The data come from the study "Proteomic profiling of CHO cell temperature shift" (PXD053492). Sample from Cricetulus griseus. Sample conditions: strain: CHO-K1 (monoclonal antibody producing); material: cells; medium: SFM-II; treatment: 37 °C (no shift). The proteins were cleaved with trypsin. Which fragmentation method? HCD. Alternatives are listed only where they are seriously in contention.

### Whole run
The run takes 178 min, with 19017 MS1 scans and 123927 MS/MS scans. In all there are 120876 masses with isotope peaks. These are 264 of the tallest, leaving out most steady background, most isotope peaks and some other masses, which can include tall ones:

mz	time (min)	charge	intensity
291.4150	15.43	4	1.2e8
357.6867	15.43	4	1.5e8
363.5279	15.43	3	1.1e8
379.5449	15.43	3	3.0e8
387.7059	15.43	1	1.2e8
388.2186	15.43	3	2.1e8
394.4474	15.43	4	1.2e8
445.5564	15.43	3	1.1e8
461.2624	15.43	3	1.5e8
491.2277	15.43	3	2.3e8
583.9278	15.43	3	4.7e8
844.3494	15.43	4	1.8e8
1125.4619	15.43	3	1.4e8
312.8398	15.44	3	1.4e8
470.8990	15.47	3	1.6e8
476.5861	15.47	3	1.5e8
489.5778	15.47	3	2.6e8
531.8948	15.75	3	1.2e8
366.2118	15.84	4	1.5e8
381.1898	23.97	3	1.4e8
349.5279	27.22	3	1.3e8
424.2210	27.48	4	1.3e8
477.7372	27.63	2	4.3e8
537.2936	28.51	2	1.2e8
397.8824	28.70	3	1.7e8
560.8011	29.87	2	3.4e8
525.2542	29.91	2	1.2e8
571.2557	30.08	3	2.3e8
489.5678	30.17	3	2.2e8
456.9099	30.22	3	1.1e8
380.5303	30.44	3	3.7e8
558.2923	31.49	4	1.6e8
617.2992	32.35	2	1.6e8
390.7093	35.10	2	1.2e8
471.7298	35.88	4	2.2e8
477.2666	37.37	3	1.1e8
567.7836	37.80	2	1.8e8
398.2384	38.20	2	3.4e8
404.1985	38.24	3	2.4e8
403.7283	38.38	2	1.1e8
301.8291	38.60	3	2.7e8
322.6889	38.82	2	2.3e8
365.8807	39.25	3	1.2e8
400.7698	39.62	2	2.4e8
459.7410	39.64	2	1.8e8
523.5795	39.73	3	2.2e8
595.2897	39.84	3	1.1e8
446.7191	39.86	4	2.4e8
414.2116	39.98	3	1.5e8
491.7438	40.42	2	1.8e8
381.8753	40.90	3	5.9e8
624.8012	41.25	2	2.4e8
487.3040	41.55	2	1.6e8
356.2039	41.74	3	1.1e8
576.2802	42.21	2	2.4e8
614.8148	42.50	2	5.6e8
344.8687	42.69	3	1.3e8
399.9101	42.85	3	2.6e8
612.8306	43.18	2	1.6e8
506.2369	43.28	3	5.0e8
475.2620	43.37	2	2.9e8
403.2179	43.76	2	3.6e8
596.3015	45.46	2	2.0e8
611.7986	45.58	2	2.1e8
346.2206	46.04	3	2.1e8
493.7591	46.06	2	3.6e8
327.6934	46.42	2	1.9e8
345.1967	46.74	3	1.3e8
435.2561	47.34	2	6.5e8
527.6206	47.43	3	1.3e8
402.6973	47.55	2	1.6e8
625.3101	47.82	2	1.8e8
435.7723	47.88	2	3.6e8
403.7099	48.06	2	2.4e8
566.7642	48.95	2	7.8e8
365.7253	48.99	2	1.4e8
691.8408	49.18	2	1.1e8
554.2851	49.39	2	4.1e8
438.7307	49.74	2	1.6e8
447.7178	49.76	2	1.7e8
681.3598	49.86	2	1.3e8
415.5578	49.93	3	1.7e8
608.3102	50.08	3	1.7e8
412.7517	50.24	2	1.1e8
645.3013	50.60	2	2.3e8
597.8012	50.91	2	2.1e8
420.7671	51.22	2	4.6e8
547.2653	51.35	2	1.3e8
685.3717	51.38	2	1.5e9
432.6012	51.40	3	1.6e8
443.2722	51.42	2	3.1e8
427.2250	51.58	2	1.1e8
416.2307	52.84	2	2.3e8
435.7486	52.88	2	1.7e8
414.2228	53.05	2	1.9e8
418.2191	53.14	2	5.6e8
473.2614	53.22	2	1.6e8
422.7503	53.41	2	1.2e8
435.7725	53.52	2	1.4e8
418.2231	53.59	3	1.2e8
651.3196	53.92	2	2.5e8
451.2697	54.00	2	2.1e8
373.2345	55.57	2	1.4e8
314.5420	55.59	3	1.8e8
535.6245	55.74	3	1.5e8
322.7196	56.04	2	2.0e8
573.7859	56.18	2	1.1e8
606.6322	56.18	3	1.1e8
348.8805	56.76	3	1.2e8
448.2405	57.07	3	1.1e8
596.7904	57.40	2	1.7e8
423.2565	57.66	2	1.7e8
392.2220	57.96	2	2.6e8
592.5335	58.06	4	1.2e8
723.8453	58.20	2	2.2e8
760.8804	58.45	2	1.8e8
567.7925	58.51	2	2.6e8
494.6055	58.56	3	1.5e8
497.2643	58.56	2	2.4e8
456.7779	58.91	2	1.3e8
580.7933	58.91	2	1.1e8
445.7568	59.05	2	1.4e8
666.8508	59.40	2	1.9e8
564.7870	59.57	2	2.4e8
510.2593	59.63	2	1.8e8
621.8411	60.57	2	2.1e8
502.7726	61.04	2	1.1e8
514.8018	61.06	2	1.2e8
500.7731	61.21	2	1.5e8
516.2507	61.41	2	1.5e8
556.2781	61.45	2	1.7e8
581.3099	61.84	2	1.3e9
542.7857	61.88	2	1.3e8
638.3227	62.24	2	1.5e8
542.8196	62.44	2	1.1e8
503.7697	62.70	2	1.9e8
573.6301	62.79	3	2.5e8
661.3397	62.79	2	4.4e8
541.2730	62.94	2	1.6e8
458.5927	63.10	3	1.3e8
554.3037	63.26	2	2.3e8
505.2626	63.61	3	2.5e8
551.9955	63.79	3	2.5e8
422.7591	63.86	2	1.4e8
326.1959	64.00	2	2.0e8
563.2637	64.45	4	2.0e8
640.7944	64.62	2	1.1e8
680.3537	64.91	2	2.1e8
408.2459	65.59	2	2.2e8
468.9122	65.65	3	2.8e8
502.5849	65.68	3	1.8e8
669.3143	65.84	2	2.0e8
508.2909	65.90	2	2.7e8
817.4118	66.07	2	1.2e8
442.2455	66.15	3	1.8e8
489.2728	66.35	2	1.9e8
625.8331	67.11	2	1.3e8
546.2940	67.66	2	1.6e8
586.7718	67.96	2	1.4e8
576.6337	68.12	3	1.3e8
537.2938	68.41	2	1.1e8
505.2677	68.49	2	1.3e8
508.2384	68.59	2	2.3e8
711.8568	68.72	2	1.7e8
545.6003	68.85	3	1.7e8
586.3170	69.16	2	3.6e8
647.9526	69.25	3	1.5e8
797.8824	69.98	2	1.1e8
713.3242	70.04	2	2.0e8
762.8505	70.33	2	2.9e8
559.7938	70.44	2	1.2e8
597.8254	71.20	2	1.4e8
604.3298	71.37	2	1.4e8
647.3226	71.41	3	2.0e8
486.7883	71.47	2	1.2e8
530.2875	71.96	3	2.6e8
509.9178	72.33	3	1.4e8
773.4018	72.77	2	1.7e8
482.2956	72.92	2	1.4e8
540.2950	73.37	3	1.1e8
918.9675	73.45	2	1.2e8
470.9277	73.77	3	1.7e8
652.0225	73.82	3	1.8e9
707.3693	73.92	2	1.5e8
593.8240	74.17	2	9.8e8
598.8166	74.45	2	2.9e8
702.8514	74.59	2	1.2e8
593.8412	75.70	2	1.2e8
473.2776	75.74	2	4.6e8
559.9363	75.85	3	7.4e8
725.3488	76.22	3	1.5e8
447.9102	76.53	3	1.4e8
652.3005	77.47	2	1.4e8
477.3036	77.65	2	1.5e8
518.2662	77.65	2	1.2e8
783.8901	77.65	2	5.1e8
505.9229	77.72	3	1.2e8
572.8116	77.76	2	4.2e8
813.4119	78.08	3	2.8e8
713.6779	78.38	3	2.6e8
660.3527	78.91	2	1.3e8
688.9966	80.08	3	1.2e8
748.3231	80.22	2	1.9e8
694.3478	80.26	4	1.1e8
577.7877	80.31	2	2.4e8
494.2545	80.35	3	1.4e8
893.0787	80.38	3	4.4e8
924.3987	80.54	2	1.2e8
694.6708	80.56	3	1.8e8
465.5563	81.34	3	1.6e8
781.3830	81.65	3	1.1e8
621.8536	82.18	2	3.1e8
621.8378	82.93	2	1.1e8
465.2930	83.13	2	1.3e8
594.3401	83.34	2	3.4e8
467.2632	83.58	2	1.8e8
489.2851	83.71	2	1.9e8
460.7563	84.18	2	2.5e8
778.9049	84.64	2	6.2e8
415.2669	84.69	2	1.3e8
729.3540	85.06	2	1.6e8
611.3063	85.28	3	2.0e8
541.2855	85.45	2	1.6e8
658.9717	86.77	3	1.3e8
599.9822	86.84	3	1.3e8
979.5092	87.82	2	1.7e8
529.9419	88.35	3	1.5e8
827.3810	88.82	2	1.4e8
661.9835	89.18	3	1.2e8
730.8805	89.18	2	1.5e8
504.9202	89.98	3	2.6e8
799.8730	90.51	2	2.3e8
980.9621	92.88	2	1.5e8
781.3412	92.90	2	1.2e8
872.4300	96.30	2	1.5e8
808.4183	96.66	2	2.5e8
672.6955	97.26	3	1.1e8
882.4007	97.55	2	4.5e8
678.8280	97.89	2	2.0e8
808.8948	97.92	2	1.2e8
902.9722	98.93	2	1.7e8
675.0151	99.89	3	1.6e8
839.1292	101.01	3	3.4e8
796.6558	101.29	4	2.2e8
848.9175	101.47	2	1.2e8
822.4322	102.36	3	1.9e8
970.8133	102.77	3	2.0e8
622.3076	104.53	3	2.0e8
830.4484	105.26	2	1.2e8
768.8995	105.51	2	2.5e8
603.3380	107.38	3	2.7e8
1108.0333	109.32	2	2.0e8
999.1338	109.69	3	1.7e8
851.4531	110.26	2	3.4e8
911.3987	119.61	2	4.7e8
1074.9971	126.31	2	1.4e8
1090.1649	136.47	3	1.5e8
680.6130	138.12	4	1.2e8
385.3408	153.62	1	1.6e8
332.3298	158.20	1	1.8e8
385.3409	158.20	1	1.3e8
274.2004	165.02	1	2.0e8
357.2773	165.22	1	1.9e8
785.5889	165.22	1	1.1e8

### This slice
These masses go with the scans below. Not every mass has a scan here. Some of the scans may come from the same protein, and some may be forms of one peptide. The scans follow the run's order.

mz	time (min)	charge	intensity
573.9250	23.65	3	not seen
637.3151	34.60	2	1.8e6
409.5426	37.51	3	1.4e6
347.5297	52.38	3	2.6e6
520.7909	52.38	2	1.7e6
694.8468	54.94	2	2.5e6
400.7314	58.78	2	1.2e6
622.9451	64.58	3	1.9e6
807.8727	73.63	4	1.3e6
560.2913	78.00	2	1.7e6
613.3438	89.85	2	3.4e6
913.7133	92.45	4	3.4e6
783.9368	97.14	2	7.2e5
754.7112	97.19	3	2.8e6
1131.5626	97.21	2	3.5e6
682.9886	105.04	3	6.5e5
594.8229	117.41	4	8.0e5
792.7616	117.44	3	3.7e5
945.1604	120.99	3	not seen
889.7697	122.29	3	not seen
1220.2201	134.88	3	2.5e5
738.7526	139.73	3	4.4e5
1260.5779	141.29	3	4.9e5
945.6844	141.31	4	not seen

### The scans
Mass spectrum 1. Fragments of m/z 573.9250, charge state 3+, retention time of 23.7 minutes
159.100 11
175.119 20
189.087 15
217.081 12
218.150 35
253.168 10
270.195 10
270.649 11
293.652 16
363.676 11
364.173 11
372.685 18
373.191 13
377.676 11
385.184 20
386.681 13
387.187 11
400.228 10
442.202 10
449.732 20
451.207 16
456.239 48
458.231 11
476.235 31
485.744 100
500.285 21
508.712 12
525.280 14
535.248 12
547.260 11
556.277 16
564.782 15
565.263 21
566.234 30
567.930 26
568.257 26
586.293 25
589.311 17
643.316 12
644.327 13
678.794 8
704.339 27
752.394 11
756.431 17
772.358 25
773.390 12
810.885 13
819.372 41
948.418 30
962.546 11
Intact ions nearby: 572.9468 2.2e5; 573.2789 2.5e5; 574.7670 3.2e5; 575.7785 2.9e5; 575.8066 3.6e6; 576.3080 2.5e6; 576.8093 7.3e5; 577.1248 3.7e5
Top candidate: RKDADGEEDDIEEAK
Confidence: 0.99
Source protein: RNA helicase aquarius (Aqr, A0A8C2MRH8)
Matched peaks: 218.150 y2, 293.652 b5^2, 377.676 b7-18^2, 386.681 b7^2, 400.228 b3, 442.202 b8-18^2, 451.207 b8^2, 458.231 y4-18, 476.235 y4, 508.712 b9^2, 566.234 b10^2, 567.930 prec-18^3, 568.257 prec-17^3, 586.293 b5, 589.311 y5, 643.316 b6, 704.339 y6, 772.358 b7, 819.372 y7, 948.418 y8

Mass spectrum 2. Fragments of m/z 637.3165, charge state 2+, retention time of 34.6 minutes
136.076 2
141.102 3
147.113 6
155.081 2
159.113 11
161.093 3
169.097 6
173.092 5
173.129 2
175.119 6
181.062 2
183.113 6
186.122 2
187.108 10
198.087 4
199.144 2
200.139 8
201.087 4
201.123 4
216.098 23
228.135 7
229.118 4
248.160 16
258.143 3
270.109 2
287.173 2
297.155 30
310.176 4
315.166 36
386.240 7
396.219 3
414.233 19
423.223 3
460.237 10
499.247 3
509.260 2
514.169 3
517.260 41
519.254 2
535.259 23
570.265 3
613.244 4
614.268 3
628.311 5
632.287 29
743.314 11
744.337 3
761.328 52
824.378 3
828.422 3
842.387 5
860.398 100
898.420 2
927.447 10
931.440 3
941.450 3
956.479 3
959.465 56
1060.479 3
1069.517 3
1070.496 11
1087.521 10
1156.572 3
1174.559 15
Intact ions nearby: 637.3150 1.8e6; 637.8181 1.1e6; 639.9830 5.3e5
Top candidate: VSQVVEDGPDTK
Confidence: 0.99
Source protein: SUMO-activating enzyme subunit 1 (A0A8C2MAB7)
Matched peaks: 147.113 y1, 155.081 internal-GP, 159.113 a2, 169.097 b2-18, 187.108 b2, 198.087 internal-SQ-18, 199.144 internal-VV, 200.139 internal-QV-28, 201.123 internal-VE-28, 216.098 internal-SQ, 228.135 internal-QV, 229.118 internal-VE, 248.160 y2, 270.109 internal-DGP, 287.173 a3, 297.155 b3-18, 315.166 b3, 386.240 a4, 396.219 b4-18, 414.233 b4, 460.237 y4, 499.247 y5-18, 517.260 y5, 535.259 y10-18^2, 628.311 prec-18^2, 632.287 y6, 743.314 y7-18, 761.328 y7, 842.387 y8-18, 860.398 y8, 941.450 y9-18, 959.465 y9, 1069.517 y10-18, 1070.496 y10-17, 1087.521 y10, 1174.559 y11

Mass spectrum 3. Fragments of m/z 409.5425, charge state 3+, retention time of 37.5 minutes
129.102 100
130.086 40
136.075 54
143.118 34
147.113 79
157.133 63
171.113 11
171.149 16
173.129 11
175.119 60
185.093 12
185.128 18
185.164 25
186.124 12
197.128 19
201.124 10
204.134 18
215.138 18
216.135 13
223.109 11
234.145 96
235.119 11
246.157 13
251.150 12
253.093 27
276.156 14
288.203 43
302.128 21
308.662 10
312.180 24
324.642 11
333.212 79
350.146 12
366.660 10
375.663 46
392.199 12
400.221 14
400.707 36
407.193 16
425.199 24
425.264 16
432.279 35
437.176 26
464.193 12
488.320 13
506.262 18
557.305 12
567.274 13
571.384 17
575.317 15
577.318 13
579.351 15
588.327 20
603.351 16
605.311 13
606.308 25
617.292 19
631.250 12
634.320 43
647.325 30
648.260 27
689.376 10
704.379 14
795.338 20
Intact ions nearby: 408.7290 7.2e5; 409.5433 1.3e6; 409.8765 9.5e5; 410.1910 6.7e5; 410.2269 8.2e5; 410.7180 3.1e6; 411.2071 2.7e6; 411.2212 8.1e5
Top candidate: SPHDPNFVVSK
Confidence: 0.99
Source protein: Polyglutamine-binding protein 1 (Pqbp1, G3HNC8)
Matched peaks: 129.102 y1-18, 130.086 y1-17, 147.113 y1, 185.093 b2, 216.135 y2-18, 234.145 y2, 324.642 b6^2, 333.212 y3, 350.146 internal-PHD, 432.279 y4, 437.176 b4, 557.305 internal-PNFVV, 579.351 y5, 631.250 b6-17, 795.338 b7

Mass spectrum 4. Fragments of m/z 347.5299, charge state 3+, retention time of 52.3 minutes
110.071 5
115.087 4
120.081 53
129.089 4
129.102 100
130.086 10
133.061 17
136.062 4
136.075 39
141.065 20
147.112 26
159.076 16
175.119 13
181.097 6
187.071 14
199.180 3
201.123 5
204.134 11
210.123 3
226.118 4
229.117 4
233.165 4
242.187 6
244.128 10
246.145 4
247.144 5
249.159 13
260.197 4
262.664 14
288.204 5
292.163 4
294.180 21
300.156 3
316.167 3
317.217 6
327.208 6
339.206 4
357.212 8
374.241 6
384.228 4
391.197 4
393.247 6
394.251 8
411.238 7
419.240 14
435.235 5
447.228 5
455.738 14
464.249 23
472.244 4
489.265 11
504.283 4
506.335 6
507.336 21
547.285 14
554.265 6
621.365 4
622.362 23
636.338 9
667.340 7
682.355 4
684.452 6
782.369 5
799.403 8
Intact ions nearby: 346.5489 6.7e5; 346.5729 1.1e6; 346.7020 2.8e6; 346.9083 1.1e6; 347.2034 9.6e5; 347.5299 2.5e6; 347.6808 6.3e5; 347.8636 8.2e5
Top candidate: LKYFDKLN
Confidence: 0.99
Source protein: thioredoxin-dependent peroxiredoxin (Prdx4, A0A9J7GJH0)
Matched peaks: 120.081 F immonium, 133.061 y1, 136.075 Y immonium, 229.117 y2-17, 242.187 b2, 246.145 y2, 357.212 y3-17, 374.241 y3, 391.197 y6-18^2, 455.738 y7-17^2, 464.249 y7^2, 472.244 y4-17, 489.265 y4, 504.283 internal-FDKL, 554.265 internal-KYFD, 636.338 y5, 667.340 b5, 782.369 y6-17, 799.403 y6

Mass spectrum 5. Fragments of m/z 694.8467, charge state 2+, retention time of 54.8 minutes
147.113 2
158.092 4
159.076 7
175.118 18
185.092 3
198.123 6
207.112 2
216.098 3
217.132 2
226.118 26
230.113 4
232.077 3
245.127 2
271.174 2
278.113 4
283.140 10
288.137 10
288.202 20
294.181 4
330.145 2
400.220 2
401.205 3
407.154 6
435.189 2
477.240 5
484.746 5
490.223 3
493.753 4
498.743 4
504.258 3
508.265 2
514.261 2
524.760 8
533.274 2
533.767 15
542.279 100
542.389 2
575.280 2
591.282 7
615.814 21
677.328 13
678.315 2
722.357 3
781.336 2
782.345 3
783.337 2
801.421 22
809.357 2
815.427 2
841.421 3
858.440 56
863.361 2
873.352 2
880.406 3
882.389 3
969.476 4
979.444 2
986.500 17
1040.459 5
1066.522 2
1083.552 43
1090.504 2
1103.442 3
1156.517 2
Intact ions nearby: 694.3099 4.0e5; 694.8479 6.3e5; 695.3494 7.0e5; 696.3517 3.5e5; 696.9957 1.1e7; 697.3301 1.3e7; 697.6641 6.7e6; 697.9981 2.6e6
Top candidate: ASFPQGPINSTNR
Confidence: 0.99
Source protein: Acyl-protein thioesterase 1 (Lypla1, A0A8C2MCD7)
Matched peaks: 158.092 y1-17, 159.076 b2, 175.118 y1, 198.123 internal-PQ-28, 216.098 internal-TN, 217.132 internal-FP-28, 226.118 internal-PQ, 245.127 internal-FP, 283.140 internal-PQG, 288.137 b3-18, 477.240 y4, 484.746 y9-18^2, 493.753 y9^2, 533.274 y10-18^2, 533.767 y10-17^2, 542.279 y10^2, 591.282 y5, 615.814 y11^2, 801.421 y7, 841.421 y8-17, 858.440 y8, 969.476 y9-17, 986.500 y9, 1066.522 y10-17, 1083.552 y10

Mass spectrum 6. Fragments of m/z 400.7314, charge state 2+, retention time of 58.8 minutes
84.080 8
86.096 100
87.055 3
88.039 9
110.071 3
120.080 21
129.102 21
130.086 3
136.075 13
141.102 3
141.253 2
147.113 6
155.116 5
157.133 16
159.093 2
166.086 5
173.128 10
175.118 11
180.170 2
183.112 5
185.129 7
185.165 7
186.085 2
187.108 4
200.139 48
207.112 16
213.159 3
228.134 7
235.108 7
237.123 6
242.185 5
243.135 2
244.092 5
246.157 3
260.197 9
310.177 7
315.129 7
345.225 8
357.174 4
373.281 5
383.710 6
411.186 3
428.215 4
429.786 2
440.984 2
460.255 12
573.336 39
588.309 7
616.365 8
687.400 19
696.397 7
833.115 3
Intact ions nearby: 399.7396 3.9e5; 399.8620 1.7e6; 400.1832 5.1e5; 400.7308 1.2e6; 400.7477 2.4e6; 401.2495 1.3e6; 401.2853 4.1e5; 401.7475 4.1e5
Top candidate: NILDVAR
Confidence: 0.70
Competing matches: none of these 0.30
Source protein: Porphobilinogen deaminase (H671_4g12995, A0A061I1P9), if the peptide is right
Matched peaks: 86.096 L/I immonium, 87.055 a1, 88.039 D immonium, 175.118 y1, 200.139 a2, 228.134 b2, 246.157 y2, 345.225 y3, 460.255 y4, 573.336 y5

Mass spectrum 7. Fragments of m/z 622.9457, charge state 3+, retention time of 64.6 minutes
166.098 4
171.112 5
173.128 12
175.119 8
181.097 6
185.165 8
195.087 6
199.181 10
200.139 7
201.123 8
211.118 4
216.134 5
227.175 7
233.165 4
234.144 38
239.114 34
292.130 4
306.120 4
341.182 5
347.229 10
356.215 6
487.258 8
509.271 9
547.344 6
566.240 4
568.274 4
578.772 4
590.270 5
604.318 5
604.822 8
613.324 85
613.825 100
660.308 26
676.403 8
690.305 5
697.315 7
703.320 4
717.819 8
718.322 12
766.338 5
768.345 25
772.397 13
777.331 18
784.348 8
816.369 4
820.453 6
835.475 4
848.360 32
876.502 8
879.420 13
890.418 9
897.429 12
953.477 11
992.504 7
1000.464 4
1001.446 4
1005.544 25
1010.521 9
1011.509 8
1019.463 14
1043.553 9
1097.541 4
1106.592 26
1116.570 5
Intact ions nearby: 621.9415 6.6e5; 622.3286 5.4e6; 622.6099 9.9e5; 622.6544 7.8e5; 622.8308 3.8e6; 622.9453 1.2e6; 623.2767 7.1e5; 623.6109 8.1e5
Top candidate: GLC[Carbamidomethyl]TDYRPSPEGWGDR with an M+1 precursor
Confidence: 0.99
Source protein: Porphobilinogen deaminase (H671_4g12995, A0A061I1P9)
Matched peaks: 171.112 b2, 175.119 y1, 578.772 y10^2, 590.270 y5, 660.308 y11^2, 717.819 y12^2, 718.322 y12^2 M+1, 768.345 y13^2, 816.369 y7, 848.360 y14^2, 1000.464 y9

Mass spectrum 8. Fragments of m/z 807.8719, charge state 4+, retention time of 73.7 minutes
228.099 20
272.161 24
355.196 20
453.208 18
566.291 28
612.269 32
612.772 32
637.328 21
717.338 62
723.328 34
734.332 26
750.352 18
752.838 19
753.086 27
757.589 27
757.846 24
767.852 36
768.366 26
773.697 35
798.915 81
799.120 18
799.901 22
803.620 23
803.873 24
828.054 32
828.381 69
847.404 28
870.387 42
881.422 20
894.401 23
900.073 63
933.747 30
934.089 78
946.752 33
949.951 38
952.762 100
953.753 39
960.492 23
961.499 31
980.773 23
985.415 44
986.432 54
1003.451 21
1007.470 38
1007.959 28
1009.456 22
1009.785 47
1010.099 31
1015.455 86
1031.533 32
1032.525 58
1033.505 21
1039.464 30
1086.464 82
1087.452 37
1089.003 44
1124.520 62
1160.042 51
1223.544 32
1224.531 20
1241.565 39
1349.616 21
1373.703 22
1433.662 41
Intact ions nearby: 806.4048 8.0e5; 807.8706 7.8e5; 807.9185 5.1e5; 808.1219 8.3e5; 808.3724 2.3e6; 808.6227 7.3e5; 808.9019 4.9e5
Top candidate: LASTGTSEYAAYDHNITPLHTDFSGSSTER
Confidence: 0.99
Source protein: Integrator complex subunit 14 (Ints14, G3HUX8)
Matched peaks: 272.161 b3, 355.196 b4-18, 612.269 y11^2, 612.772 y11^2 M+1, 717.338 y13^2, 723.328 y7, 734.332 b14^2, 767.852 y14^2, 773.697 y21^3, 803.620 prec-17^4, 803.873 prec-17^4 M+1, 828.054 y22^3, 870.387 y8, 881.422 y16^2, 900.073 y24^3, 933.747 y25^3, 934.089 y25^3 M+1, 949.951 y17^2, 952.762 y26^3, 985.415 y9, 986.432 y27^3, 1007.470 y18^2, 1015.455 y28^3, 1086.464 y10, 1089.003 y19^2, 1124.520 y20^2, 1160.042 y21^2, 1223.544 y11, 1241.565 y22^2, 1349.616 y24^2, 1433.662 y13

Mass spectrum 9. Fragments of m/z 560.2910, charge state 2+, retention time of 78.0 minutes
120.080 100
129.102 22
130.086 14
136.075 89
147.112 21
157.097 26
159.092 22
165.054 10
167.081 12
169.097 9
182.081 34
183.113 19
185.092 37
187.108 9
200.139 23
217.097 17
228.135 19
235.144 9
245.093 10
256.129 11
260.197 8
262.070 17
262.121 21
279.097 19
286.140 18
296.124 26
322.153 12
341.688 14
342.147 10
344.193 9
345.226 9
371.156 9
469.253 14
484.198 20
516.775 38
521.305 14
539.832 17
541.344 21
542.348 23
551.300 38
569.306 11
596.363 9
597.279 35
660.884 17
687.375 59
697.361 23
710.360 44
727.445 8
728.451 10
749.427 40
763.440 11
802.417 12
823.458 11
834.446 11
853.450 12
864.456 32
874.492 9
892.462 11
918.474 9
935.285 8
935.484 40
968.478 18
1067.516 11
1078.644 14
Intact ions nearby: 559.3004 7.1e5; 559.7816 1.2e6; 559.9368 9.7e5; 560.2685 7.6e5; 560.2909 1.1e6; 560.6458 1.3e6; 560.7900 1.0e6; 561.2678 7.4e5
Top candidate: SPADSGFLGLR
Confidence: 0.99
Source protein: Ribosome biogenesis protein NOP53 (A0A8C2MJ92)
Matched peaks: 120.080 F immonium, 157.097 a2, 167.081 b2-18, 185.092 b2, 228.135 a3, 256.129 b3, 345.226 y3, 371.156 b4, 516.775 y10^2, 749.427 y7, 864.456 y8, 918.474 y9-17, 935.484 y9

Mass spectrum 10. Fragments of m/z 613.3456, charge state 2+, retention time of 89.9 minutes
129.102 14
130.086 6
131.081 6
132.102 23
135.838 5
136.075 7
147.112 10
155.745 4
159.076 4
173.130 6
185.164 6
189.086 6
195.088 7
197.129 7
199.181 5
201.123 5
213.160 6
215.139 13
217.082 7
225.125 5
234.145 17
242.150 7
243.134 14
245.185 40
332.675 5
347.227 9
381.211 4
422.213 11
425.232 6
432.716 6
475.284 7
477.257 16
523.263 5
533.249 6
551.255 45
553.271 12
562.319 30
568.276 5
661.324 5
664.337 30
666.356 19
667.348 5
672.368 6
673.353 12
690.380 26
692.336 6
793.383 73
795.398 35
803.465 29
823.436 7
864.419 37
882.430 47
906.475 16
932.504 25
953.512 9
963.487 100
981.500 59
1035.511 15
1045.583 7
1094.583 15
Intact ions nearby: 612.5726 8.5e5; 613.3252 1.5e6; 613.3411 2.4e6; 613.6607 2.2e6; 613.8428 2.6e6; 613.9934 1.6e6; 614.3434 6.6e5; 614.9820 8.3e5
Top candidate: no confident match

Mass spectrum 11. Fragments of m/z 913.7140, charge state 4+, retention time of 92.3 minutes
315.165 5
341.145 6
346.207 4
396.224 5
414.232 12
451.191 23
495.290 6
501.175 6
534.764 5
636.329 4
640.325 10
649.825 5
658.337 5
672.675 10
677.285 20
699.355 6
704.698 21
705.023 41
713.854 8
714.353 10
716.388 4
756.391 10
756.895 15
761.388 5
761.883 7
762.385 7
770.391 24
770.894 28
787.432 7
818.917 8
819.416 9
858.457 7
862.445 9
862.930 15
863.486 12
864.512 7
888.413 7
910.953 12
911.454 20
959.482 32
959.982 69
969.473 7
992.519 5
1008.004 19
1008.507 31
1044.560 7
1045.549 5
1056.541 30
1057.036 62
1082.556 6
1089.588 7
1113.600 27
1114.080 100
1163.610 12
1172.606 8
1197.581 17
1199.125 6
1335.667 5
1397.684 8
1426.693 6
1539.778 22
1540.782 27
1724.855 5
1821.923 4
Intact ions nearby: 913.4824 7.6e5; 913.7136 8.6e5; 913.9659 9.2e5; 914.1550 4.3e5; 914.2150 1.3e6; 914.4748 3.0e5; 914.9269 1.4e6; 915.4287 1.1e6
Top candidate: not identified

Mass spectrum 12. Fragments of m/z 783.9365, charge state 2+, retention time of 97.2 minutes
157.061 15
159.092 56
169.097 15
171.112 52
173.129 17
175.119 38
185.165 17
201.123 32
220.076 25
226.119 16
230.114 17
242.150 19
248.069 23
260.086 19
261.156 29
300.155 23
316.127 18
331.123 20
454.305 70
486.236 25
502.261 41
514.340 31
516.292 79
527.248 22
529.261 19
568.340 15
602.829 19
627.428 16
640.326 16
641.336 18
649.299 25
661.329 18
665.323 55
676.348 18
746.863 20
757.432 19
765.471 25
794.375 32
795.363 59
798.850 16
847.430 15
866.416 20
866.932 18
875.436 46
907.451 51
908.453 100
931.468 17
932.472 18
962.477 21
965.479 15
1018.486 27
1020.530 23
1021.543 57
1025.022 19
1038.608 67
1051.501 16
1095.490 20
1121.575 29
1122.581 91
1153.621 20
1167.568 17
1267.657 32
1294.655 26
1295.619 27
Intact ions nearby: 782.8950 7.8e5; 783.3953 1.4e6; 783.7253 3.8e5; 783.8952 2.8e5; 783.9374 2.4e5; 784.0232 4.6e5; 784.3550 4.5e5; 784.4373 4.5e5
Top candidate: VTVNDPALQIPPFR
Confidence: 0.99
Source protein: RNA helicase aquarius (Aqr, A0A8C2MRH8)
Matched peaks: 173.129 a2, 175.119 y1, 201.123 b2, 516.292 y4, 529.261 b5, 757.432 y6, 1038.608 y9

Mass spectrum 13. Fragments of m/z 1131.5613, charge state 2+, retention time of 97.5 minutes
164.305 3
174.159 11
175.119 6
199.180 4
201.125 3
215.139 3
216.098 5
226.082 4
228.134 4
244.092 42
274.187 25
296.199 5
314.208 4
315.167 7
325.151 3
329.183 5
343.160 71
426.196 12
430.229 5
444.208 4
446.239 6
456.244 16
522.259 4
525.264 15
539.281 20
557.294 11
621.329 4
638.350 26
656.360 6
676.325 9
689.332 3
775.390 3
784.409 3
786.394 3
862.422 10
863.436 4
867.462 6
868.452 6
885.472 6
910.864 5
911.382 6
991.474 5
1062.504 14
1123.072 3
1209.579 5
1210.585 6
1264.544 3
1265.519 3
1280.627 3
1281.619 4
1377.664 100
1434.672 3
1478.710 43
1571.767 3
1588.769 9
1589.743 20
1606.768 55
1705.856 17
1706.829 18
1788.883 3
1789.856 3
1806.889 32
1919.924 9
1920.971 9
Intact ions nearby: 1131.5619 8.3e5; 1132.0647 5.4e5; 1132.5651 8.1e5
Top candidate: NEVITVQTPAFAESVTEGDVR
Confidence: 0.99
Source protein: Dihydrolipoyllysine-residue succinyltransferase component of 2-oxoglutarate dehydrogenase complex, mitochondrial (Dlst, A0A8C2MLZ6)
Matched peaks: 175.119 y1, 201.125 internal-TV, 215.139 internal-IT, 216.098 a2, 226.082 b2-18, 228.134 internal-VQ, 244.092 b2, 274.187 y2, 314.208 internal-VIT, 315.167 a3, 325.151 b3-18, 329.183 internal-TVQ, 343.160 b3, 430.229 internal-TVQT, 446.239 y4, 456.244 b4, 539.281 b5-18, 557.294 b5, 638.350 b6-18, 656.360 b6, 676.325 y6, 689.332 y13^2, 775.390 y7, 784.409 b7, 862.422 y8, 867.462 b8-18, 868.452 b8-17, 885.472 b8, 991.474 y9, 1062.504 y10, 1209.579 y11, 1210.585 y11 M+1, 1280.627 y12, 1377.664 y13, 1478.710 y14, 1588.769 y15-18, 1589.743 y15-17, 1606.768 y15, 1705.856 y16, 1788.883 y17-18, 1789.856 y17-17, 1806.889 y17

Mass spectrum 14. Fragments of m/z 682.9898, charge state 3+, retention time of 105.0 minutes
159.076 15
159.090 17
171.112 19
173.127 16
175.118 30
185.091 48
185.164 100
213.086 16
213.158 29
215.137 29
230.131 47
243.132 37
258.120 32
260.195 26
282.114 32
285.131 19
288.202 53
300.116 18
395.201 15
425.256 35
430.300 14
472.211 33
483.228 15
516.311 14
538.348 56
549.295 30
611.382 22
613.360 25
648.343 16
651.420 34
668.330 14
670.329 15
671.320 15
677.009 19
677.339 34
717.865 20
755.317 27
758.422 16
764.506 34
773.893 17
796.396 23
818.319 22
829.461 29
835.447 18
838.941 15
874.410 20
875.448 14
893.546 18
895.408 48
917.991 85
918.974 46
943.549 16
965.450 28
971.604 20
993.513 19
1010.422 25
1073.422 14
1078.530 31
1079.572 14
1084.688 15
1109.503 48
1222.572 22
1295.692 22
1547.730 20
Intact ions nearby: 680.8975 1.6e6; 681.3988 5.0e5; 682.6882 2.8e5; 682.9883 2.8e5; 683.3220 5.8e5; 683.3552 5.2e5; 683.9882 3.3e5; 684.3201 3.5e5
Top candidate: DPSSDSYSEDAELLLHIR
Confidence: 0.99
Source protein: SUMO-activating enzyme subunit 1 (A0A8C2MAB7)
Matched peaks: 175.118 y1, 185.091 a2, 213.086 b2, 288.202 y2, 300.116 b3, 425.256 y3, 538.348 y4, 648.343 y11^2, 651.420 y5, 764.506 y6, 874.410 y15^2, 893.546 y7, 1295.692 y11

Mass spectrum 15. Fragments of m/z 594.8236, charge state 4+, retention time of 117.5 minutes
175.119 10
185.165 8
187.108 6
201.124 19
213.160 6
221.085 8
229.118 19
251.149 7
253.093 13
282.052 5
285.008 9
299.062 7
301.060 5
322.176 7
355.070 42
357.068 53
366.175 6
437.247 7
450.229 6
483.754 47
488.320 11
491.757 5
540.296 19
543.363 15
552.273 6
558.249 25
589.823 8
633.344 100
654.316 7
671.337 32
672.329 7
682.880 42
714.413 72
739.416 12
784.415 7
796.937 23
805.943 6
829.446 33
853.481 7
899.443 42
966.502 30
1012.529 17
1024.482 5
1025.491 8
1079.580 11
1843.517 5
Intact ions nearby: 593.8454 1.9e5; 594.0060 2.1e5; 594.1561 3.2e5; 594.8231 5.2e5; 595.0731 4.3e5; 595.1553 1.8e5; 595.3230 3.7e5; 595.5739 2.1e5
Top candidate: AKDQDILDLVSVLHDPETVLR
Confidence: 0.99
Source protein: Porphobilinogen deaminase (H671_4g12995, A0A061I1P9)
Matched peaks: 175.119 y1, 185.165 internal-LV-28, 187.108 internal-VS, 201.124 internal-TV, 213.160 internal-LV, 229.118 internal-DI, 251.149 internal-LH, 253.093 internal-HD, 366.175 internal-LHD, 450.229 b8^2, 483.754 y8^2, 488.320 y4, 540.296 y9^2, 558.249 b5, 589.823 y10^2, 633.344 y11^2, 654.316 b6-17, 671.337 b6, 682.880 y12^2, 714.413 y6, 739.416 y13^2, 784.415 b7, 796.937 y14^2, 829.446 y7, 853.481 y15^2, 899.443 b8, 966.502 y8, 1012.529 b9, 1079.580 y9

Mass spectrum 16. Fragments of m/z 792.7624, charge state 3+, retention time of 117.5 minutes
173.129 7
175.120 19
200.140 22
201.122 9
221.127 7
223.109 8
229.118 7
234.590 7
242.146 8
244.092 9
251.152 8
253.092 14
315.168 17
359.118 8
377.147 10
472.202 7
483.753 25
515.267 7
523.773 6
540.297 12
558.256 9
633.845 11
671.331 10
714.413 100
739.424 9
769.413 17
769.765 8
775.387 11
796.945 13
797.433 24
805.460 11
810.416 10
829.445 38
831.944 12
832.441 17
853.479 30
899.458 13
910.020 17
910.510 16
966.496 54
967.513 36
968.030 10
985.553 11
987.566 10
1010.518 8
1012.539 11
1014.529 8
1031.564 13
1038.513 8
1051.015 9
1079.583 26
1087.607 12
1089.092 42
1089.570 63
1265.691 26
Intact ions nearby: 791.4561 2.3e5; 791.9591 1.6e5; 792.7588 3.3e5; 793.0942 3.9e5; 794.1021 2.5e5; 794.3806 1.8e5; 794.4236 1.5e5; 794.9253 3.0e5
Same neutral mass as scan 15, in a different charge state and at about the same time. Recurring here: scan 15's y7, y8, y8^2, y9, y9^2, y13^2, y14^2 and y15^2.
Top candidate: AKDQDILDLVSVLHDPETVLR
Confidence: 0.99
Source protein: Porphobilinogen deaminase (H671_4g12995, A0A061I1P9)
Matched peaks: 173.129 internal-TV-28, 175.120 y1, 200.140 b2, 201.122 internal-TV, 229.118 internal-DI, 244.092 internal-DQ, 251.152 internal-LH, 253.092 internal-HD, 315.168 b3, 359.118 internal-DQD, 472.202 internal-DQDI, 483.753 y8^2, 540.297 y9^2, 558.256 b5, 671.331 b6, 714.413 y6, 739.424 y13^2, 796.945 y14^2, 829.445 y7, 831.944 b15^2, 832.441 b15^2 M+1, 853.479 y15^2, 899.458 b8, 910.020 y16^2, 966.496 y8, 1012.539 b9, 1031.564 y18^2, 1079.583 y9, 1089.092 y19^2, 1265.691 y11

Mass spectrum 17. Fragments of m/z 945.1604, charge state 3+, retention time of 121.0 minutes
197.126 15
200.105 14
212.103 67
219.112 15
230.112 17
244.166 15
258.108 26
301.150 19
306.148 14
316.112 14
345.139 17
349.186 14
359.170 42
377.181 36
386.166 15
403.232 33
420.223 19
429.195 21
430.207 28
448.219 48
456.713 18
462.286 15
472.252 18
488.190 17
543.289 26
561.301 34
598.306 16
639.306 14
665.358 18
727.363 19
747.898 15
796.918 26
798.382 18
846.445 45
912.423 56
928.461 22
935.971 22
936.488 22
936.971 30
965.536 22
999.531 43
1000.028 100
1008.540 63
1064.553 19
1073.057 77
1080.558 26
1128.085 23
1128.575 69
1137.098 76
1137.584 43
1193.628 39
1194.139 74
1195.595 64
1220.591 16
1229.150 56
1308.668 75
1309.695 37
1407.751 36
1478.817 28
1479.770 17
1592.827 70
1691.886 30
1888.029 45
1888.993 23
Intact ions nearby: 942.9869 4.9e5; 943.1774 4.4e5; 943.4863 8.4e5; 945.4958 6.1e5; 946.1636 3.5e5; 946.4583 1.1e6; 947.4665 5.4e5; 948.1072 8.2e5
Top candidate: ASAFALQEQPVVNAVIDDATKEVVYR
Confidence: 0.99
Source protein: Dihydrolipoyllysine-residue succinyltransferase component of 2-oxoglutarate dehydrogenase complex, mitochondrial (Dlst, A0A8C2MLZ6)
Matched peaks: 197.126 internal-PV, 212.103 b3-18, 219.112 internal-AF, 230.112 b3, 258.108 internal-QE, 349.186 a4, 359.170 b4-18, 377.181 b4, 386.166 internal-QEQ, 403.232 internal-AFAL, 420.223 y3-17, 430.207 b5-18, 448.219 b5, 543.289 b6-18, 561.301 b6, 598.306 y10^2, 665.358 y5, 796.918 y14^2, 846.445 y15^2, 928.461 b9-18, 965.536 y8, 999.531 y18-18^2, 1000.028 y18-17^2, 1008.540 y18^2, 1064.553 y19-17^2, 1073.057 y19^2, 1080.558 y9, 1128.085 y20-18^2, 1128.575 y20-17^2, 1137.098 y20^2, 1193.628 y21^2, 1194.139 y21^2 M+1, 1195.595 y10, 1229.150 y22^2, 1308.668 y11, 1407.751 y12, 1592.827 y14, 1691.886 y15, 1888.029 y17

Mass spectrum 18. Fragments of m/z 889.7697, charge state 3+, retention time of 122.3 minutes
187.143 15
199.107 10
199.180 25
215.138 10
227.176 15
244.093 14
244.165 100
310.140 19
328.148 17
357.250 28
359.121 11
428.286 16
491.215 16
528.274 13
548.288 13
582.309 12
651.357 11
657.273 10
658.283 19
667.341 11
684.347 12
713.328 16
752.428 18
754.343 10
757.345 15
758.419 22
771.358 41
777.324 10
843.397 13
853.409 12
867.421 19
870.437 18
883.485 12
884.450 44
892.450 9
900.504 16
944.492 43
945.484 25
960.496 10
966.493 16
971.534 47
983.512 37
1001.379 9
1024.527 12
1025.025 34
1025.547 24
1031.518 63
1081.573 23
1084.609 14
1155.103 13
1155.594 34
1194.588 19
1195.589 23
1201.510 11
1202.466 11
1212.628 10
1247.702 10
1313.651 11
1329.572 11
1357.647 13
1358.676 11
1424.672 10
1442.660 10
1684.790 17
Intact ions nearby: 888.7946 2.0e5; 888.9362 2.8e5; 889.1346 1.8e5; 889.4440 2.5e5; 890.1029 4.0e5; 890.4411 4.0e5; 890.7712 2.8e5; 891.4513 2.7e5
Top candidate: IIWDENIVPTEYYSGEGC[Carbamidomethyl]LALPK
Confidence: 0.99
Source protein: RNA helicase aquarius (Aqr, A0A8C2MRH8)
Matched peaks: 199.107 internal-PT, 199.180 a2, 227.176 b2, 244.093 internal-EN, 244.165 y2, 310.140 internal-PTE-18, 328.148 internal-PTE, 357.250 y3, 359.121 internal-DEN, 428.286 y4, 491.215 internal-PTEY, 528.274 b4, 754.343 b6-17, 758.419 y7, 771.358 b6, 867.421 b7-17, 870.437 y8-17, 884.450 b7, 892.450 y16^2, 944.492 y9, 966.493 b8-17, 983.512 b8, 1031.518 y10, 1194.588 y11, 1195.589 y11 M+1, 1357.647 y12, 1684.790 y15

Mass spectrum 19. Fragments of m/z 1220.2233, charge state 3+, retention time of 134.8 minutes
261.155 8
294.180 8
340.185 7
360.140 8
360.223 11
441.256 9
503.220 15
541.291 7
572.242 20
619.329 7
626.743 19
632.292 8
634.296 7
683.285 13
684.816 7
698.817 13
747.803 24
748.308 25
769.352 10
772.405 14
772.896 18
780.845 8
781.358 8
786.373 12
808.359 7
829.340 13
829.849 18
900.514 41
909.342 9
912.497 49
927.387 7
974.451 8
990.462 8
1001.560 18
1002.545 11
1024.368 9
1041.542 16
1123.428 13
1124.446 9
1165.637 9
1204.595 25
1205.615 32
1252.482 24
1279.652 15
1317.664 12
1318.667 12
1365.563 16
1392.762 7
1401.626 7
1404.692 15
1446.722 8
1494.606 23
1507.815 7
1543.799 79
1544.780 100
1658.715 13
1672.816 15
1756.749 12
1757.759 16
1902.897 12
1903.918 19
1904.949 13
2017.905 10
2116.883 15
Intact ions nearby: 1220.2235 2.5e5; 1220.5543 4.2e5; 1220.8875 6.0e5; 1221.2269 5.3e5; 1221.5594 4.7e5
Top candidate: SRGSDS[Phospho]PAADVEIEYVTEEPEIYEPNFIFFK
Confidence: 0.95
Source protein: Splicing factor 3B subunit 2 isoform X1 (Sf3b2, A0A8C2MC79)
Matched peaks: 294.180 y2, 340.185 internal-PEI, 360.140 internal-TEE, 503.220 b5, 572.242 b6-98, 626.743 b12^2, 632.292 internal-PEIYE, 634.296 b13-98^2, 683.285 b13^2, 698.817 b14-98^2, 747.803 b14^2, 748.308 b14^2 M+1, 829.340 b15^2, 829.849 b15^2 M+1, 909.342 b9, 912.497 y7, 1024.368 b10, 1041.542 y8, 1123.428 b11, 1204.595 y9, 1252.482 b12, 1317.664 y10, 1318.667 y10 M+1, 1365.563 b13, 1446.722 y11, 1494.606 b14, 1543.799 y12, 1672.816 y13, 1756.749 b16, 1757.759 b16 M+1, 1902.897 y15, 2017.905 b19-98

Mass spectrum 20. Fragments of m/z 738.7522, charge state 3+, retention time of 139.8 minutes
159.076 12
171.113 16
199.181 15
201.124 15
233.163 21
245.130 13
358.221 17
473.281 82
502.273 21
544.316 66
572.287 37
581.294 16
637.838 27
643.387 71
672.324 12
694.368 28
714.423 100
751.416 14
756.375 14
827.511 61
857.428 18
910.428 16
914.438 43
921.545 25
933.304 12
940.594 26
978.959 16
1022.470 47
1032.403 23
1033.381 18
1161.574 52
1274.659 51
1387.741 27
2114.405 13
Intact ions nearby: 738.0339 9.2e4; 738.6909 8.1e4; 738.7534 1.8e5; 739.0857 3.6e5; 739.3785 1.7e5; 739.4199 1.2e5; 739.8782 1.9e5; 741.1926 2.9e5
Top candidate: KLDELQEFSAIILAVAGLQR
Confidence: 0.90
Source protein: Porphobilinogen deaminase (H671_4g12995, A0A061I1P9)
Matched peaks: 159.076 internal-SA, 171.113 internal-AV, 473.281 y4, 544.316 y5, 572.287 b10-18^2, 581.294 b10^2, 637.838 b11^2, 643.387 y6, 694.368 b12^2, 714.423 y7, 827.511 y8, 940.594 y9, 1161.574 b10, 1274.659 b11, 1387.741 b12

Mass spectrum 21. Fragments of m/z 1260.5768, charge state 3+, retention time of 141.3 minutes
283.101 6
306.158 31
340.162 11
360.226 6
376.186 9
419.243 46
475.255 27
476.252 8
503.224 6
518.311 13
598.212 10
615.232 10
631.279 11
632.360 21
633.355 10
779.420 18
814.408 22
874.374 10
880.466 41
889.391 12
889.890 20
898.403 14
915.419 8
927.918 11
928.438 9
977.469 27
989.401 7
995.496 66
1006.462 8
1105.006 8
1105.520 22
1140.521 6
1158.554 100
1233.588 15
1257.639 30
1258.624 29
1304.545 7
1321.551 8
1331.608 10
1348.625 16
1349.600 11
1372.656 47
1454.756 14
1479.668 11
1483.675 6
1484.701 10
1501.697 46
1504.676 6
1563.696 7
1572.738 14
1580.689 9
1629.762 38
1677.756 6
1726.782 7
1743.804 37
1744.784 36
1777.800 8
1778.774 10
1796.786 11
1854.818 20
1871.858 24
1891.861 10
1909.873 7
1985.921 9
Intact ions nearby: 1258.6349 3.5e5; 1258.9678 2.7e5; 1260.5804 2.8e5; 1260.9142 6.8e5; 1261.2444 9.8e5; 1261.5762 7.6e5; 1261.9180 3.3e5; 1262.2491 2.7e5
Top candidate: VFLDPNQYQQDMTNTIQNGAEDVYDTFNVIMR
Confidence: 0.99
Source protein: RNA helicase aquarius (Aqr, A0A8C2MRH8)
Matched peaks: 306.158 y2, 340.162 internal-PNQ, 360.226 b3, 376.186 internal-FLD, 419.243 y3, 475.255 b4, 503.224 internal-PNQY, 518.311 y4, 631.279 internal-PNQYQ, 632.360 y5, 779.420 y6, 814.408 b7, 880.466 y7, 927.918 y16-17^2, 977.469 b8, 995.496 y8, 1105.520 b9, 1158.554 y9, 1233.588 b10, 1257.639 y10, 1331.608 b11-17, 1348.625 b11, 1372.656 y11, 1479.668 b12, 1483.675 y25^2, 1501.697 y12, 1563.696 b13-17, 1572.738 y13, 1580.689 b13, 1629.762 y14, 1726.782 y15-17, 1743.804 y15, 1777.800 b15-18, 1778.774 b15-17, 1854.818 y16-17, 1871.858 y16, 1891.861 b16-17

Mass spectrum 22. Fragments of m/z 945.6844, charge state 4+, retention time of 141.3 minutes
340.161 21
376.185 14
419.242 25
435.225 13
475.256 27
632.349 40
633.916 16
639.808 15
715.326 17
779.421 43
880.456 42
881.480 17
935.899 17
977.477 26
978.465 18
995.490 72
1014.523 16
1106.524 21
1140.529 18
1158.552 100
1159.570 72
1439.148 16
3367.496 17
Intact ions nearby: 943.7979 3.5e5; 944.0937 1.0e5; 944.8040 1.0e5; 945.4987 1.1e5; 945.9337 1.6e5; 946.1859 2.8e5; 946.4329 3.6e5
The same neutral mass as scan 21, at another charge and at about the same time. The peaks in common include that scan's b4, b8, y3, y5, y6, y7, y8 and y9.
Top candidate: VFLDPNQYQQDMTNTIQNGAEDVYDTFNVIMR
Confidence: 0.90
Source protein: RNA helicase aquarius (Aqr, A0A8C2MRH8)
Matched peaks: 340.161 internal-PNQ, 376.185 internal-FLD, 419.242 y3, 475.256 b4, 632.349 y5, 779.421 y6, 880.456 y7, 977.477 b8, 978.465 y8-17, 995.490 y8, 1140.529 y9-18, 1158.552 y9

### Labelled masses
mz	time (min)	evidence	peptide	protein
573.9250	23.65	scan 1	RKDADGEEDDIEEAK	Aqr
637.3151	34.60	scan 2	VSQVVEDGPDTK	SUMO-activating enzyme subunit 1 (A0A8C2MAB7)
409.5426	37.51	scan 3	SPHDPNFVVSK	Pqbp1
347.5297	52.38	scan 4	LKYFDKLN	Prdx4
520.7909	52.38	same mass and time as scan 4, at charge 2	LKYFDKLN	Prdx4
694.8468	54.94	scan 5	ASFPQGPINSTNR	Lypla1
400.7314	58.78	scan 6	NILDVAR (uncertain)	Porphobilinogen deaminase (A0A061I1P9), if the peptide is right
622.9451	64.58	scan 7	GLC[Carbamidomethyl]TDYRPSPEGWGDR with an M+1 precursor	Porphobilinogen deaminase (A0A061I1P9)
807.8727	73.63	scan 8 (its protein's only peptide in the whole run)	LASTGTSEYAAYDHNITPLHTDFSGSSTER	Ints14 (rests on one peptide)
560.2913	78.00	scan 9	SPADSGFLGLR	Ribosome biogenesis protein NOP53 (A0A8C2MJ92)
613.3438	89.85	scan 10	unlabelled	-
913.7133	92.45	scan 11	unlabelled	-
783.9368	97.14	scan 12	VTVNDPALQIPPFR	Aqr
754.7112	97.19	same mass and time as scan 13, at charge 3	NEVITVQTPAFAESVTEGDVR	Dlst
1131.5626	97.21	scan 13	NEVITVQTPAFAESVTEGDVR	Dlst
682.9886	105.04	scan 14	DPSSDSYSEDAELLLHIR	SUMO-activating enzyme subunit 1 (A0A8C2MAB7)
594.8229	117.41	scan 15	AKDQDILDLVSVLHDPETVLR	Porphobilinogen deaminase (A0A061I1P9)
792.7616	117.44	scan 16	AKDQDILDLVSVLHDPETVLR	Porphobilinogen deaminase (A0A061I1P9)
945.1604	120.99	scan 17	ASAFALQEQPVVNAVIDDATKEVVYR	Dlst
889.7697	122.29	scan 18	IIWDENIVPTEYYSGEGC[Carbamidomethyl]LALPK	Aqr
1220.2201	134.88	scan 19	SRGSDS[Phospho]PAADVEIEYVTEEPEIYEPNFIFFK	Sf3b2
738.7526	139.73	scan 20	KLDELQEFSAIILAVAGLQR	Porphobilinogen deaminase (A0A061I1P9)
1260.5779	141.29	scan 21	VFLDPNQYQQDMTNTIQNGAEDVYDTFNVIMR	Aqr
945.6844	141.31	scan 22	VFLDPNQYQQDMTNTIQNGAEDVYDTFNVIMR	Aqr

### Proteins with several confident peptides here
- Scans 1, 12, 18, 21 and 22: 4 peptides of RNA helicase aquarius (Aqr, A0A8C2MRH8). These scans cover residues 432-454, 627-658, 735-748 and 761-775 of its 1484 residues.
- Scans 2 and 14: 2 peptides of SUMO-activating enzyme subunit 1 (A0A8C2MAB7). These scans cover residues 190-201 and 262-279 of its 352 residues.
- Scans 7, 15, 16 and 20: 3 peptides of Porphobilinogen deaminase (H671_4g12995, A0A061I1P9). These scans cover residues 544-559, 1011-1030 and 1061-1081 of its 1196 residues. Scan 6 may belong here too.
- Scans 13 and 17: 2 peptides of Dihydrolipoyllysine-residue succinyltransferase component of 2-oxoglutarate dehydrogenase complex, mitochondrial (Dlst, A0A8C2MLZ6). These scans cover residues 69-89 and 288-313 of its 454 residues.